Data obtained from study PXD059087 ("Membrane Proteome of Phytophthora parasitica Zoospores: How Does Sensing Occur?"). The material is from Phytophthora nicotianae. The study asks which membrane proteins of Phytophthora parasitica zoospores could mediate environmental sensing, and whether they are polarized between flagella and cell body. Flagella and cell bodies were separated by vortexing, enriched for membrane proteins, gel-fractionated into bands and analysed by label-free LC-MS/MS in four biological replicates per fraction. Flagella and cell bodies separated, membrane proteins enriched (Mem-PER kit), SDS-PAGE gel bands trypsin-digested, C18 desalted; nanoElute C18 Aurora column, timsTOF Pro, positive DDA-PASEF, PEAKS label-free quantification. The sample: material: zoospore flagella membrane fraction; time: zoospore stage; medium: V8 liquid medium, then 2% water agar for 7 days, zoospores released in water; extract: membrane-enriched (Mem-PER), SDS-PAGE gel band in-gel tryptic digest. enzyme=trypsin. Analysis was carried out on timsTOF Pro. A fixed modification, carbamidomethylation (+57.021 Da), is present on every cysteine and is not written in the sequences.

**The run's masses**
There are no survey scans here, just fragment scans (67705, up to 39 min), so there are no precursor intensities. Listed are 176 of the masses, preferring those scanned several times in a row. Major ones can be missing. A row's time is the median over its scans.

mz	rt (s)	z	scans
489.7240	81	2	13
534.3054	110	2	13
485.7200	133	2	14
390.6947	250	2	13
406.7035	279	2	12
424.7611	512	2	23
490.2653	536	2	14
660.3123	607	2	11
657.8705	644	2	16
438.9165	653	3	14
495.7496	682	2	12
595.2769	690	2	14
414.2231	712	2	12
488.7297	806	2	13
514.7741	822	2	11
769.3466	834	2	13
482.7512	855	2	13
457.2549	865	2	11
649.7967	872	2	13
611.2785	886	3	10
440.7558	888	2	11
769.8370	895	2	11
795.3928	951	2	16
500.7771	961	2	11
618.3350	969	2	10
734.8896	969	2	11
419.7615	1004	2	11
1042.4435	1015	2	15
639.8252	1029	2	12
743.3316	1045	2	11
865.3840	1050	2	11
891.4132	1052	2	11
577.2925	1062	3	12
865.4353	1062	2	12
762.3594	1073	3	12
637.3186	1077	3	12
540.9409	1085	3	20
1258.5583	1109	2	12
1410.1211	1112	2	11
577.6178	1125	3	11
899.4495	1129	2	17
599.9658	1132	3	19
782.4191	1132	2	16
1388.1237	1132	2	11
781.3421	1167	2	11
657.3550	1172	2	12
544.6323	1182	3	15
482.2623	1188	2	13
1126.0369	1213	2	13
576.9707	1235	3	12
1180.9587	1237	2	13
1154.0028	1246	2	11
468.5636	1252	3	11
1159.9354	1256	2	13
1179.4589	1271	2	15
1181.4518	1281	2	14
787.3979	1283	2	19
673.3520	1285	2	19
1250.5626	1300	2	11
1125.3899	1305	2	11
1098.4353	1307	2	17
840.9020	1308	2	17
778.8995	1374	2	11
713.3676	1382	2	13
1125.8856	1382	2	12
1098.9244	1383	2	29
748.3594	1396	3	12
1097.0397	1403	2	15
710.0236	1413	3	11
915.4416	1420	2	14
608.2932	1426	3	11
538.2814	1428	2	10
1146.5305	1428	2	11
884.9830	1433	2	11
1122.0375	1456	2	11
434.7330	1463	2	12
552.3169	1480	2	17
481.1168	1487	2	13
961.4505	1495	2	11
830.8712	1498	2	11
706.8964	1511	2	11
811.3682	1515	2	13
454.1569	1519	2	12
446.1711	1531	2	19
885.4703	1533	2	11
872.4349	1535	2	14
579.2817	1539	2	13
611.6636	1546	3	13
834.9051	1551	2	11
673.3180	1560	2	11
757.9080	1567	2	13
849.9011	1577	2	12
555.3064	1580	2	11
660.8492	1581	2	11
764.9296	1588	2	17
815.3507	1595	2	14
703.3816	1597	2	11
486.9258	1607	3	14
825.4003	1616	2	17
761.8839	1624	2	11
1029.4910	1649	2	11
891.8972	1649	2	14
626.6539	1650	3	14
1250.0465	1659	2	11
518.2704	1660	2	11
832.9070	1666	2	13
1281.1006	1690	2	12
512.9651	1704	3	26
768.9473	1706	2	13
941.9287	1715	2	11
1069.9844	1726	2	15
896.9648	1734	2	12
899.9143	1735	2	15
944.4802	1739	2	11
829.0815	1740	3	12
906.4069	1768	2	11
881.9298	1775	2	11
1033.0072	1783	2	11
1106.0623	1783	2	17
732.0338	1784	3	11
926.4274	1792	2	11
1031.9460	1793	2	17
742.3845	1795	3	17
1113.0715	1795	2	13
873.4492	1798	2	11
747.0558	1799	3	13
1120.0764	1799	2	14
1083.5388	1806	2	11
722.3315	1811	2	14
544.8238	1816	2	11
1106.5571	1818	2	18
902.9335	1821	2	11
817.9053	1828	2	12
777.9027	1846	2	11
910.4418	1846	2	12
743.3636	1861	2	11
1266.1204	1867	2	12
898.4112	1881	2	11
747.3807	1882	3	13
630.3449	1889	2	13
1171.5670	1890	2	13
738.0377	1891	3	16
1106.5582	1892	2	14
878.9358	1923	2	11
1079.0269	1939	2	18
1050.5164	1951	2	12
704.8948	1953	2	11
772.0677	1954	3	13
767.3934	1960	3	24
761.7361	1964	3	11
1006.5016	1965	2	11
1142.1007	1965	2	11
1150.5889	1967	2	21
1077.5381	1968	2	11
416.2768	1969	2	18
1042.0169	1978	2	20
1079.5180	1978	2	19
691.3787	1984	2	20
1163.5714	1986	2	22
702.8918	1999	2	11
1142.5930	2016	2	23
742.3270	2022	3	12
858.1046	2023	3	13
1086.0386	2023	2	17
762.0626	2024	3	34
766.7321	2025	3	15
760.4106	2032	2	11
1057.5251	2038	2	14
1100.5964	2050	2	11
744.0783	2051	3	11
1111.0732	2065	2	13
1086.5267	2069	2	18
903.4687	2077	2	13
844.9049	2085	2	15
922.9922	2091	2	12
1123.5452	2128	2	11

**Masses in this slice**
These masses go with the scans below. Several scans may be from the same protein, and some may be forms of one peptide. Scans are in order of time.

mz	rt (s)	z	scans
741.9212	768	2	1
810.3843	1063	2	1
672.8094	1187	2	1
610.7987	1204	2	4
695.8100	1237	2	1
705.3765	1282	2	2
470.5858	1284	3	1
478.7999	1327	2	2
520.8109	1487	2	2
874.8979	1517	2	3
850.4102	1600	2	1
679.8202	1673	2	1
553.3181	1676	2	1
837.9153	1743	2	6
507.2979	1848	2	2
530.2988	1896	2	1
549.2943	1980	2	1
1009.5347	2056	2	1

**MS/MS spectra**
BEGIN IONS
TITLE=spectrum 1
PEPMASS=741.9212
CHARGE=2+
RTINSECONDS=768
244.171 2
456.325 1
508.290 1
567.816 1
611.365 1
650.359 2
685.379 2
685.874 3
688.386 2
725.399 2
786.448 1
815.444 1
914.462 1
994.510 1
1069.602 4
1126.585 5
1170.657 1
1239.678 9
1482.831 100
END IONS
Labelled peaks:
* 1482.831 = prec
* 1239.678 = b12
* 1126.585 = b11
* 1069.602 = y10
* 244.171 = y2
* 685.379 = y13++
* 1170.657 = y11
* 815.444 = b8
* 456.325 = y4
Top hit: LAQTGSTRPDVLPK - secure, 99%

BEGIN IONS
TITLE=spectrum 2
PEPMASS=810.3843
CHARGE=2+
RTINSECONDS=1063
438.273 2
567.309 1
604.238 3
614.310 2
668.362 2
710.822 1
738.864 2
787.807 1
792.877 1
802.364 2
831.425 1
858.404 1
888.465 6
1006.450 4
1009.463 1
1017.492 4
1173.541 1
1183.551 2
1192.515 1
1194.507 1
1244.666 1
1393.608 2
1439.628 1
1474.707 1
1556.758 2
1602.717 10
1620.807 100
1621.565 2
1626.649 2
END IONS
Labelled peaks:
* 1006.450 = y8
* 614.310 = b6
* 1192.515 = y10
* 858.404 = b8
Top hit: LLNSGEPM(ox)SEEELR - probable, 85%

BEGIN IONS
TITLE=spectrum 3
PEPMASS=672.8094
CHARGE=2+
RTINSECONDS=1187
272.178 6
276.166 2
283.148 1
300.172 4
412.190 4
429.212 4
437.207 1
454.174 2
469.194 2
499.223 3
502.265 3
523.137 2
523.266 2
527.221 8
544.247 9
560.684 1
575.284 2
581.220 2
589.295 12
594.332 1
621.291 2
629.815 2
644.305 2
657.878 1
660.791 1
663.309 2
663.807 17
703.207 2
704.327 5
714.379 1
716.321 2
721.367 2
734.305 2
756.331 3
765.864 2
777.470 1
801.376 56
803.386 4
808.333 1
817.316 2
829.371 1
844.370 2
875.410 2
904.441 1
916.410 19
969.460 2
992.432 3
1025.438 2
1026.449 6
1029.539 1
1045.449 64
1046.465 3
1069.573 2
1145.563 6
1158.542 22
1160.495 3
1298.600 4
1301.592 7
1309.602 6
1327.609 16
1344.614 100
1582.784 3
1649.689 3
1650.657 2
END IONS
Labelled peaks:
* 1344.614 = prec
* 1045.449 = y9
* 801.376 = y7
* 1158.542 = y10
* 916.410 = y8
* 663.807 = prec-H2O++
* 589.295 = y5
* 544.247 = b4
* 272.178 = a2
* 704.327 = y6
* 300.172 = b2
* 429.212 = b3
* 502.265 = y4
* 756.331 = b6
* 276.166 = y2
Top hit: WLEDPDSPETR - secure, 99%

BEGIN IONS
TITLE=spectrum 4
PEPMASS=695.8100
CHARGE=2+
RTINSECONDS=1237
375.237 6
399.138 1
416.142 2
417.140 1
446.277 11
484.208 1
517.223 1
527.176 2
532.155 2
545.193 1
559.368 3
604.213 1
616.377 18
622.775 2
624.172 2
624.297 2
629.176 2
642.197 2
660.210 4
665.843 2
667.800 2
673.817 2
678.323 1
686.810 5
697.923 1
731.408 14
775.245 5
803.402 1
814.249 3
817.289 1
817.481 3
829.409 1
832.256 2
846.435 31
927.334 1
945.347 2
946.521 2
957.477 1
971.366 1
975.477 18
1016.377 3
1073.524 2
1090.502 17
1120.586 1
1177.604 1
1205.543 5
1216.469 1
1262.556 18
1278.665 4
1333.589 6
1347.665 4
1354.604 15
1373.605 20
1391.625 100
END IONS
Labelled peaks:
* 846.435 = y8
* 1262.556 = y12
* 616.377 = y6
* 975.477 = y9
* 1090.502 = y10
* 731.408 = y7
* 446.277 = y4
* 375.237 = y3
* 1333.589 = y13
* 775.245 = b8
* 686.810 = prec-H2O++
* 1205.543 = y11
* 660.210 = b7
* 814.249 = b9-H2O
* 1016.377 = b11
* 527.176 = b6-H2O
* 622.775 = y12-H2O++
* 832.256 = b9
* 416.142 = b5
* 642.197 = b7-H2O
* 945.347 = b10
* 545.193 = b6
* 957.477 = y9-H2O
* 829.409 = y8-NH3
* 927.334 = b10-H2O
Top hit: GAGDDEDDGLASLR - secure, 99%

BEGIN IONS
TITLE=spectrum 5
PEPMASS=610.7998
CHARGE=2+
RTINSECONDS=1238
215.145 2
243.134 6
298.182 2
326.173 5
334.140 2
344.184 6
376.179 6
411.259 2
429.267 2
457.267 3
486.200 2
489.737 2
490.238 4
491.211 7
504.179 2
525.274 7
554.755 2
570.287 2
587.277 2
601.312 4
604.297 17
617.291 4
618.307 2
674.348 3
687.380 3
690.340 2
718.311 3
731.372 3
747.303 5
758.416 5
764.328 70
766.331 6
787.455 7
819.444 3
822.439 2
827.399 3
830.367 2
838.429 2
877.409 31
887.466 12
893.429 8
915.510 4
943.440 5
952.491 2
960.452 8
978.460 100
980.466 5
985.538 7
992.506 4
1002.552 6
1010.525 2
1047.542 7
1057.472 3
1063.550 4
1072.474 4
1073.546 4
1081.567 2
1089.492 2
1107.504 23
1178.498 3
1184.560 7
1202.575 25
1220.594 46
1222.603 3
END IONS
Labelled peaks:
* 978.460 = y8
* 764.328 = y6
* 1220.594 = prec
* 877.409 = y7
* 1107.504 = y9
* 604.297 = y5
* 960.452 = b8
* 491.211 = y4
* 344.184 = b3
* 243.134 = b2
* 376.179 = y3
* 747.303 = y6-NH3
* 326.173 = b3-H2O
* 617.291 = b5
* 827.399 = b7-H2O
* 457.267 = b4
* 504.179 = internal CLDD
* 587.277 = y5-NH3
* 1089.492 = y9-H2O
* 489.737 = y8++
Top hit: LETLCLDDNK - secure, 99%

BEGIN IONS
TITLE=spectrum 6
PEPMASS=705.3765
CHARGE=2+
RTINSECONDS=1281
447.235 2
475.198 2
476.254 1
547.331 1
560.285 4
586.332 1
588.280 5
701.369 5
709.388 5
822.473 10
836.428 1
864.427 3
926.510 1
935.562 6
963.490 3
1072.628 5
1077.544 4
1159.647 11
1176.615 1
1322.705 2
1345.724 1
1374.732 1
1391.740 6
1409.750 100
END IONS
Labelled peaks:
* 1409.750 = prec
* 1159.647 = y10
* 822.473 = y7
* 935.562 = y8
* 701.369 = b6
* 1072.628 = y9
* 588.280 = b5
* 709.388 = y6
* 1077.544 = b9
* 560.285 = a5
* 963.490 = b8
* 864.427 = b7
* 475.198 = b4
* 1322.705 = y11
* 1176.615 = b10
* 476.254 = internal YVNV
* 836.428 = a7
Top hit: SYSHLLYVNVSK - secure, 99%

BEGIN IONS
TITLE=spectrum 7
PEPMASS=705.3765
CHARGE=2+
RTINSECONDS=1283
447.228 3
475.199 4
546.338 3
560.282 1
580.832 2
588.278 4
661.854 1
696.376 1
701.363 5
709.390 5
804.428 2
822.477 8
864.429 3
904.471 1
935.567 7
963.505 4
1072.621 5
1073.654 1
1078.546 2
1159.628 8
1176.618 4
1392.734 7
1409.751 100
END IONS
Same precursor as scan 6 and at about the same time. The peaks in common include that scan's b7, b8, b10, y6, y7, y8, y9 and y10.
Labelled peaks:
* 1409.751 = prec
* 1159.628 = y10
* 822.477 = y7
* 935.567 = y8
* 709.390 = y6
* 1072.621 = y9
* 701.363 = b6
* 588.278 = b5
* 1176.618 = b10
* 475.199 = b4
* 963.505 = b8
* 864.429 = b7
* 546.338 = y5
* 696.376 = prec-H2O++
* 560.282 = a5
* 661.854 = y11++
Top hit: SYSHLLYVNVSK - secure, 99%

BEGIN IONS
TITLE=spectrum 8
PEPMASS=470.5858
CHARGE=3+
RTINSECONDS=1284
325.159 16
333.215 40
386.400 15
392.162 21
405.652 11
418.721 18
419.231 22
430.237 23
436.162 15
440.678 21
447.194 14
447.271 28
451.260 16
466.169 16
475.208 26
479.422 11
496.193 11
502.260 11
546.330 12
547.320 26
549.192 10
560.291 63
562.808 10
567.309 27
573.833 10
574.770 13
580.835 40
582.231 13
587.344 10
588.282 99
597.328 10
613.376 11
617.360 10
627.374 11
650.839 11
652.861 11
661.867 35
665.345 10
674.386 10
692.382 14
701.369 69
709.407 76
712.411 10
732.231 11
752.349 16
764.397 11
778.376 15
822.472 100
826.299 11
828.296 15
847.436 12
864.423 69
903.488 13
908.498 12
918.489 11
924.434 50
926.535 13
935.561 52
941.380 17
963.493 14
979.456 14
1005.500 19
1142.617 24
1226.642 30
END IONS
The same neutral mass as scan 6, in a different charge state and at about the same time. Recurring here: that scan's b5, b6, b7, b8, y7 and y8.
Labelled peaks:
* 822.472 = y7
* 588.282 = b5
* 864.423 = b7
* 701.369 = b6
* 935.561 = y8
* 333.215 = y3
* 661.867 = y11++
* 1142.617 = y10-NH3
* 430.237 = y4-NH3
* 963.493 = b8
* 546.330 = y5
* 652.861 = y11-H2O++
Top hit: SYSHLLYVNVSK - secure, 99%

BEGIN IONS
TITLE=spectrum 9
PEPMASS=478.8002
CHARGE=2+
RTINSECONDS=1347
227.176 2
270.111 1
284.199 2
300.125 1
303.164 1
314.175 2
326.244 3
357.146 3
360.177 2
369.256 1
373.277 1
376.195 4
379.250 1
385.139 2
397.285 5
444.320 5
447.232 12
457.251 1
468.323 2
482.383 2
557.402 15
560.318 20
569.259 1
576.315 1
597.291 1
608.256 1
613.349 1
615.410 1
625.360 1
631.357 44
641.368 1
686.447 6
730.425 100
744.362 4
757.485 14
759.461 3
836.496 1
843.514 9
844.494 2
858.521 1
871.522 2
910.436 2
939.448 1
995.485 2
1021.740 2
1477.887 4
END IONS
Labelled peaks:
* 730.425 = y8
* 631.357 = y7
* 560.318 = y6
* 447.232 = y5
* 843.514 = y9
* 397.285 = b4
* 376.195 = y4
* 326.244 = b3
* 284.199 = internal IVA
* 227.176 = b2
* 613.349 = y7-H2O
Top hit: LIVALAGGSR - secure, 99%
Likely also present: SNAEIALLK [z=2] - y4 444.320, y5 557.402, y6 686.447, y7 757.485

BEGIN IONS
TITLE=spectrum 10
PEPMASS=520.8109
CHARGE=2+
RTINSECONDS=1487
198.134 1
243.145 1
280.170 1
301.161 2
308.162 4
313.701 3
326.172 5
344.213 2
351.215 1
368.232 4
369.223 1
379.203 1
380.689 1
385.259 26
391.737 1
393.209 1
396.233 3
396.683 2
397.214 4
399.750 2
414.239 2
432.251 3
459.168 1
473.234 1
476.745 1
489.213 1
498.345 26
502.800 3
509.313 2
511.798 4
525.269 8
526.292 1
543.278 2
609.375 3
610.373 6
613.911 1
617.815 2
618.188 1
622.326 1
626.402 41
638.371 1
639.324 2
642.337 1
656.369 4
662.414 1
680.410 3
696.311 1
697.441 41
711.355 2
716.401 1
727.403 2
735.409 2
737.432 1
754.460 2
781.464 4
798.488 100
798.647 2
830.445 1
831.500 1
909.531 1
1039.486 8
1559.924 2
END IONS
Labelled peaks:
* 798.488 = y7
* 626.402 = y5
* 697.441 = y6
* 498.345 = y4
* 385.259 = y3
* 525.269 = b5-H2O
* 326.172 = b3-H2O
* 397.214 = b4-H2O
* 368.232 = y3-NH3
* 511.798 = prec-H2O++
* 656.369 = b6
* 781.464 = y7-NH3
* 609.375 = y5-NH3
* 313.701 = y5++
* 680.410 = y6-NH3
* 414.239 = internal ITAQ
* 399.750 = y7++
* 543.278 = b5
* 735.409 = b7-H2O
Top hit: EITAQIPLR - secure, 99%

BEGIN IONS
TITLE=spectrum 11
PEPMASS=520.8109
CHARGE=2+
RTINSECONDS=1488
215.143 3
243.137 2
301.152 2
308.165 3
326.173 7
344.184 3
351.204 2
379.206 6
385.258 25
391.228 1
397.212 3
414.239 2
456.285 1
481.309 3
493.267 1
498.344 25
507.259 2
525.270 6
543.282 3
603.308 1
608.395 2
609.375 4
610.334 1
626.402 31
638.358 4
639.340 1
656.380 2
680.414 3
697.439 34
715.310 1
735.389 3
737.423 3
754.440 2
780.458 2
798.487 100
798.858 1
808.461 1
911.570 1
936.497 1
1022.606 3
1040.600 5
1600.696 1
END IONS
The same precursor as scan 10 and at about the same time. Recurring here: that scan's b5, y3, y4, y5, y6 and y7.
Labelled peaks:
* 798.487 = y7
* 697.439 = y6
* 626.402 = y5
* 498.344 = y4
* 385.258 = y3
* 326.173 = b3-H2O
* 525.270 = b5-H2O
* 609.375 = y5-NH3
* 638.358 = b6-H2O
* 397.212 = b4-H2O
* 680.414 = y6-NH3
* 543.282 = b5
* 344.184 = b3
* 215.143 = a2
* 414.239 = internal ITAQ
* 243.137 = b2
* 301.152 = internal TAQ
* 911.570 = y8
* 456.285 = y8++
* 639.340 = b6-NH3
Top hit: EITAQIPLR - secure, 99%

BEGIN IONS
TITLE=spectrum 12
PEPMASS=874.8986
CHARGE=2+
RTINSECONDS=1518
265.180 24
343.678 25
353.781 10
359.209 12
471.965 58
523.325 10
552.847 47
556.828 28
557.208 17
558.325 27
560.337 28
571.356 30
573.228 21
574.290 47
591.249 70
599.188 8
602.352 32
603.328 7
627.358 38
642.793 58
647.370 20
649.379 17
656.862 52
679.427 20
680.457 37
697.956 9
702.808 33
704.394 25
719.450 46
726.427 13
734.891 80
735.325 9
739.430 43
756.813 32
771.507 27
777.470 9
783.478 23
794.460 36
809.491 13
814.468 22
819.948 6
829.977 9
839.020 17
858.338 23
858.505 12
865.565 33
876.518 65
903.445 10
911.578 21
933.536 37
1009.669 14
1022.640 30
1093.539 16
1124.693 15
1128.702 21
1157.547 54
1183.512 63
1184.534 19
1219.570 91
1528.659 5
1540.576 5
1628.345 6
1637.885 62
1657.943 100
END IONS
Labelled peaks: -
Top hit: unidentified

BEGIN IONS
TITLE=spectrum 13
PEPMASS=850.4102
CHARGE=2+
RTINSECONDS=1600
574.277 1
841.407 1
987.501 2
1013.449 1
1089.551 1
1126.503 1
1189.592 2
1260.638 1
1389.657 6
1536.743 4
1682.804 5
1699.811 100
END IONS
Labelled peaks:
* 1699.811 = prec
* 1389.657 = y11
* 1536.743 = y12
* 1189.592 = y9
* 987.501 = y7
* 574.277 = y4
* 1260.638 = y10
* 1126.503 = b9
* 1013.449 = b8
* 841.407 = prec-H2O++
Top hit: YFEATTHYLTYYK - secure, 99%

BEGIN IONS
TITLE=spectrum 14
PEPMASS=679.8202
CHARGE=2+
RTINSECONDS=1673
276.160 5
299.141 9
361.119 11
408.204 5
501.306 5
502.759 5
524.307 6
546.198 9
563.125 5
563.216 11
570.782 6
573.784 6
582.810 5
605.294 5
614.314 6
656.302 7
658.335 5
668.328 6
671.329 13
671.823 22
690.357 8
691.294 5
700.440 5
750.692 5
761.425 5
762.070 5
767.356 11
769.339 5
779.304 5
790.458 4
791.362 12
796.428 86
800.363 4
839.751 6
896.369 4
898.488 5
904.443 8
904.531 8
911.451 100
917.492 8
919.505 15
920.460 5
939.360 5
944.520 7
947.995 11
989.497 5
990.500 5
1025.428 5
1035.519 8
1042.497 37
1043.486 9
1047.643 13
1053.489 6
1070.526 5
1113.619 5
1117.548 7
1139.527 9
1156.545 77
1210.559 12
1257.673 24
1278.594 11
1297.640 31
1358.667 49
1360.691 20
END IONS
Labelled peaks:
* 911.451 = y7
* 796.428 = y6
* 1156.545 = y9
* 1042.497 = y8
* 563.216 = b5
* 361.119 = internal NMD
* 299.141 = b3-H2O
* 1139.527 = y9-NH3
* 276.160 = y2
Top hit: TTNMDPYFLEK - secure, 99%

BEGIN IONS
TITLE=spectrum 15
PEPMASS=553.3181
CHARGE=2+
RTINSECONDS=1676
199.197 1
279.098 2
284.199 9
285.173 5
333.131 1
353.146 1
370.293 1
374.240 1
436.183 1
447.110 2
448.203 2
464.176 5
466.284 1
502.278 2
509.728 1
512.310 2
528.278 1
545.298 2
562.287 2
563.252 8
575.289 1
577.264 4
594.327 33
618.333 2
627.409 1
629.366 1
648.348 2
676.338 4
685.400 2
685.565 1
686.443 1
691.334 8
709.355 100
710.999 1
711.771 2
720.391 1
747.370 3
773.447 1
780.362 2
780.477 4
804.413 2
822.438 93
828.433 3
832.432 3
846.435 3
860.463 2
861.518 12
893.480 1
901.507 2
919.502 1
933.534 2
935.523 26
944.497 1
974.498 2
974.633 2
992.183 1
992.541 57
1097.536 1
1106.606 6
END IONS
Labelled peaks:
* 709.355 = y6
* 822.438 = y7
* 992.541 = y9
* 594.327 = y5
* 935.523 = y8
* 284.199 = b3
* 464.176 = internal DYGQ
* 279.098 = internal DY
* 512.310 = b5
* 860.463 = b8
* 374.240 = y3
Top hit: LGLIDYGQVK - secure, 99%

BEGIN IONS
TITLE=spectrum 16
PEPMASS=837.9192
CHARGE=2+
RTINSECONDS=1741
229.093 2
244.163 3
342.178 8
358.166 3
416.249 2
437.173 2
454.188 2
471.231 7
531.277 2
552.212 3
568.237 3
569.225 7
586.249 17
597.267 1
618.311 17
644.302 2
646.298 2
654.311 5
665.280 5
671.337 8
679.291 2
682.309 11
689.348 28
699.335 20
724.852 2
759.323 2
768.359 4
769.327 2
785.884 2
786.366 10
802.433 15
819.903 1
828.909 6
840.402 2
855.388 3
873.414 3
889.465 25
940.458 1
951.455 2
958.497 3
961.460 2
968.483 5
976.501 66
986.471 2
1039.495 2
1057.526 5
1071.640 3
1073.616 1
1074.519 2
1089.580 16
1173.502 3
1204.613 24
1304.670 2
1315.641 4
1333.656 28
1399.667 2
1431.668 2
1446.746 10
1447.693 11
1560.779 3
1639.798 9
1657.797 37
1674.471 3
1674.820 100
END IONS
Labelled peaks:
* 1674.820 = prec
* 976.501 = y10
* 689.348 = y7
* 1333.656 = y13
* 889.465 = y9
* 1204.613 = y12
* 699.335 = b6
* 586.249 = b5
* 618.311 = y6
* 1089.580 = y11
* 802.433 = y8
* 682.309 = b6-NH3
* 786.366 = b7
* 1446.746 = y14
* 671.337 = y7-H2O
* 342.178 = b3
* 569.225 = b5-NH3
* 828.909 = prec-H2O++
* 968.483 = b9-H2O
* 1057.526 = b10
* 768.359 = b7-H2O
* 1315.641 = y13-H2O
* 855.388 = b8-H2O
* 568.237 = b5-H2O
* 1560.779 = y15
* 958.497 = y10-H2O
* 244.163 = y2
* 531.277 = y5
* 454.188 = b4-NH3
* 1039.495 = b10-H2O
* 769.327 = b7-NH3
* 986.471 = b9
* 416.249 = y4
* 229.093 = b2
* 1431.668 = b14
Top hit: NNLEDISSLASDTAPK - secure, 99%

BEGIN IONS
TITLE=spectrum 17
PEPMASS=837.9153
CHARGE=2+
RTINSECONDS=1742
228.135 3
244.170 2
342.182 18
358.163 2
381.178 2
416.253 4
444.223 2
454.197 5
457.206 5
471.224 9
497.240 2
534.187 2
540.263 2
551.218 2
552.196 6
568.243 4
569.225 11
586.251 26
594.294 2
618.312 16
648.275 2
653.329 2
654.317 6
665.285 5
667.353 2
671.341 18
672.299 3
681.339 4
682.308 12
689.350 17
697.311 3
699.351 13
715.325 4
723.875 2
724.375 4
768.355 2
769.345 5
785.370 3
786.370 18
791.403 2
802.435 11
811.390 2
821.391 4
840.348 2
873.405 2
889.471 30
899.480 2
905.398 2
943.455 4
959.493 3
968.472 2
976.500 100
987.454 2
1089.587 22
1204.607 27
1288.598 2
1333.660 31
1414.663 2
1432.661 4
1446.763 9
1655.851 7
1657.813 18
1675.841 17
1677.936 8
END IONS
The same precursor as scan 16 and at about the same time. Recurring here: that scan's y6, y7, y8, y9, y10, y11, y12 and y13.
Labelled peaks:
* 976.500 = y10
* 1333.660 = y13
* 889.471 = y9
* 1204.607 = y12
* 586.251 = b5
* 1089.587 = y11
* 342.182 = b3
* 671.341 = y7-H2O
* 786.370 = b7
* 689.350 = y7
* 618.312 = y6
* 682.308 = b6-NH3
* 569.225 = b5-NH3
* 802.435 = y8
* 471.224 = b4
* 769.345 = b7-NH3
* 454.197 = b4-NH3
* 416.253 = y4
* 568.243 = b5-H2O
* 228.135 = internal NL
* 873.405 = b8
* 968.472 = b9-H2O
* 768.355 = b7-H2O
* 594.294 = y12-NH3++
* 244.170 = y2
* 358.163 = internal LED
* 723.875 = y14++
Top hit: NNLEDISSLASDTAPK - secure, 99%

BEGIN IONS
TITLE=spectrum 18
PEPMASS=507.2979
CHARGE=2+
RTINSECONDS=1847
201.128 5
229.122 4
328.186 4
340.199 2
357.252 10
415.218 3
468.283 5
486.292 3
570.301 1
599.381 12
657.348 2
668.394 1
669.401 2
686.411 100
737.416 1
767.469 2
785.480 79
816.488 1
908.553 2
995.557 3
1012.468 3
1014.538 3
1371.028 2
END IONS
Labelled peaks:
* 686.411 = y6
* 785.480 = y7
* 599.381 = y5
* 357.252 = y3
* 468.283 = y4-H2O
* 328.186 = b3
* 229.122 = b2
* 486.292 = y4
* 415.218 = b4
* 657.348 = b6
* 767.469 = y7-H2O
* 668.394 = y6-H2O
Top hit: DLVSLEPIK - secure, 99%

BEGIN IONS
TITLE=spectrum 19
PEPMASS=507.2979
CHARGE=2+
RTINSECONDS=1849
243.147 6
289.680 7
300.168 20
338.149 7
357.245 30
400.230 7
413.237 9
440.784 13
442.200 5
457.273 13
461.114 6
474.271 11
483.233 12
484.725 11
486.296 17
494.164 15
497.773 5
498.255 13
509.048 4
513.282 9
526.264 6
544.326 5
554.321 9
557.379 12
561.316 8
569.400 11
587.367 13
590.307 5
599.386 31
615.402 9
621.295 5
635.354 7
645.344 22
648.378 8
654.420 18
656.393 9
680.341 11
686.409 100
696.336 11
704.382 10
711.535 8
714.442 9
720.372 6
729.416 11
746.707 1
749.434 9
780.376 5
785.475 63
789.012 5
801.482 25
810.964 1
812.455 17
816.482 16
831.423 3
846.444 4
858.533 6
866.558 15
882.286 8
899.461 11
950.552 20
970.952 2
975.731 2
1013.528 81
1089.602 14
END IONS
The same precursor as scan 18 and at about the same time. Recurring here: that scan's y3, y4, y5, y6 and y7.
Labelled peaks:
* 686.409 = y6
* 785.475 = y7
* 599.386 = y5
* 357.245 = y3
* 486.296 = y4
* 440.784 = y8-H2O++
Top hit: DLVSLEPIK - secure, 98%

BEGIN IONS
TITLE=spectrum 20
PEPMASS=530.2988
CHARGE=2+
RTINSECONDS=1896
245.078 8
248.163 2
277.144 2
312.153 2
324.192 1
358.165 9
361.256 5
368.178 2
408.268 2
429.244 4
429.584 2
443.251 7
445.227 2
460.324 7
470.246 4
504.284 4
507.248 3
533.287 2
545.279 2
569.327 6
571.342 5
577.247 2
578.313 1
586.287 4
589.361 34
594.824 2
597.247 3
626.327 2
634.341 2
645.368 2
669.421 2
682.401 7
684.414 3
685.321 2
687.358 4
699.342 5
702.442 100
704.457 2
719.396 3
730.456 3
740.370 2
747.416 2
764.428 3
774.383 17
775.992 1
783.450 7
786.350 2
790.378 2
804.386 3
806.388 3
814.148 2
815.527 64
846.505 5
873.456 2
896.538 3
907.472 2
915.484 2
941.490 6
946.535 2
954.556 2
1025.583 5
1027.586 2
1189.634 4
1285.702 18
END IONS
Labelled peaks:
* 702.442 = y6
* 815.527 = y7
* 589.361 = y5
* 358.165 = b3
* 245.078 = b2
* 443.251 = internal EVLT
* 460.324 = y4
* 571.342 = y5-H2O
* 408.268 = y7++
* 248.163 = y2
Top hit: DEIIEVLTK - secure, 99%
Likely also present: FGVPYELTIVSAHR [z=3] - y4 470.246, y6 682.401, y7 783.450, y8 896.538, y9 1025.583, y11 1285.702

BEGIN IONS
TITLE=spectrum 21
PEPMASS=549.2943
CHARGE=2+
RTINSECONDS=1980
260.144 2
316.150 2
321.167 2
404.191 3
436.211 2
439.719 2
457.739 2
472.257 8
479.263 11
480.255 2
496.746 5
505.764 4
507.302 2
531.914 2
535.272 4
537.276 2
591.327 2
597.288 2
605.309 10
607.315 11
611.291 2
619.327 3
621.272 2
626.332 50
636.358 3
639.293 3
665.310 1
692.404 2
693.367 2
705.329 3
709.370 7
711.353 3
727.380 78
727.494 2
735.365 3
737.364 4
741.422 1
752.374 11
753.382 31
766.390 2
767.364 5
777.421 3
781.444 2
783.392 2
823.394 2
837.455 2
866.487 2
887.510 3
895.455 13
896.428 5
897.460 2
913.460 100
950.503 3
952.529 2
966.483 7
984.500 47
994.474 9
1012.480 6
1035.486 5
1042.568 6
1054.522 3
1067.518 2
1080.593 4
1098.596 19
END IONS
Labelled peaks:
* 913.460 = y7
* 727.380 = y6
* 626.332 = y5
* 984.500 = y8
* 895.455 = y7-H2O
* 479.263 = y4
* 472.257 = b4
* 709.370 = y6-H2O
* 966.483 = y8-H2O
* 896.428 = y7-NH3
* 619.327 = b5
* 591.327 = a5
Top hit: LAWTFGFQK - secure, 99%

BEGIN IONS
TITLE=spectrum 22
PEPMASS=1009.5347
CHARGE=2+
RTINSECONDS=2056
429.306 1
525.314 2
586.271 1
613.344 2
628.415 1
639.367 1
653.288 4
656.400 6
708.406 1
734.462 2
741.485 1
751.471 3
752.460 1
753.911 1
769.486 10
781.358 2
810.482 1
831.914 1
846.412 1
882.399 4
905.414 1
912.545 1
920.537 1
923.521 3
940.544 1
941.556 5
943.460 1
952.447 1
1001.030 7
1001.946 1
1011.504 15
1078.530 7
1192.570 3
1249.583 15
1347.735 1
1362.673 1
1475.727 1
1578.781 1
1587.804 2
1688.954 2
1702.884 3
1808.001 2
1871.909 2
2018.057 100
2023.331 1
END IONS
Labelled peaks:
* 2018.057 = prec
* 1249.583 = y11
* 769.486 = b7
* 1001.030 = prec-NH3++
* 1078.530 = y9
* 656.400 = b6
* 882.399 = y7
* 653.288 = y5
* 1192.570 = y10
* 923.521 = b9-NH3
* 751.471 = b7-H2O
* 1702.884 = y15
* 781.358 = y6
* 1362.673 = y12
* 1475.727 = y13
* 639.367 = b6-NH3
* 741.485 = a7
* 940.544 = b9
* 752.460 = b7-NH3
Top hit: LTTLNLIGNPVTQAEDYR - secure, 99%

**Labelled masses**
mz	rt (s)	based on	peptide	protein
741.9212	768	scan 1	LAQTGSTRPDVLPK	Protein kinase domain-containing protein (W2HN75)
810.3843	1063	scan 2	LLNSGEPM(ox)SEEELR	Cilia- and flagella-associated protein 251 (A0A0W8D970)
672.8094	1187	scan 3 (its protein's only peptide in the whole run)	WLEDPDSPETR	Prolyl endopeptidase (W2N1K6) (rests on one peptide)
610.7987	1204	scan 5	LETLCLDDNK	Leucine-rich repeat-containing protein 23 (W2MG48)
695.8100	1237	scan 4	GAGDDEDDGLASLR	Cilia- and flagella-associated protein 251 (A0A0W8D970)
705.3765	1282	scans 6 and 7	SYSHLLYVNVSK	Leucine-rich repeat-containing protein 23 (W2MG48)
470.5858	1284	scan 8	SYSHLLYVNVSK	Leucine-rich repeat-containing protein 23 (W2MG48)
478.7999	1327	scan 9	LIVALAGGSR	Protein kinase domain-containing protein (W2HN75)
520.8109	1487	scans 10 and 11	EITAQIPLR	Cilia- and flagella-associated protein 251 (A0A0W8D970)
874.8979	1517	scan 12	unknown	-
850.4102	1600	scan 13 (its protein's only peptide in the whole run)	YFEATTHYLTYYK	Renalase (A0A0W8BQ57) (rests on one peptide)
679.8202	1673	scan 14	TTNMDPYFLEK	Protein kinase domain-containing protein (W2HN75)
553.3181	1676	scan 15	LGLIDYGQVK	Protein kinase domain-containing protein (W2HN75)
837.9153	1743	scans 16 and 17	NNLEDISSLASDTAPK	Leucine-rich repeat-containing protein 23 (W2MG48)
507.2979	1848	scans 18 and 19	DLVSLEPIK	Leucine-rich repeat-containing protein 23 (W2MG48)
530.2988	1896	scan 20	DEIIEVLTK	Protein kinase domain-containing protein (W2HN75)
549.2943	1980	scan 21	LAWTFGFQK	Cilia- and flagella-associated protein 251 (A0A0W8D970)
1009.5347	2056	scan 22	LTTLNLIGNPVTQAEDYR	Leucine-rich repeat-containing protein 23 (W2MG48)

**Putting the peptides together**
- Scans 1, 9, 14, 15 and 20: 5 peptides of Protein kinase domain-containing protein (L915_00641, W2HN75). These scans cover residues 97-110, 403-412, 425-443 and 449-459 of its 550 residues.
- Scans 2, 4, 10, 11 and 21: 4 peptides of Cilia- and flagella-associated protein 251 (AM587_10012448, A0A0W8D970). These scans cover residues 57-65, 861-869, 945-958 and 966-979 of its 1027 residues.
- Scans 5, 6, 7, 8, 16, 17, 18, 19 and 22: 5 peptides of Leucine-rich repeat-containing protein 23 (AM587_10016486, W2MG48). These scans cover residues 37-57, 144-169 and 207-224 of its 269 residues.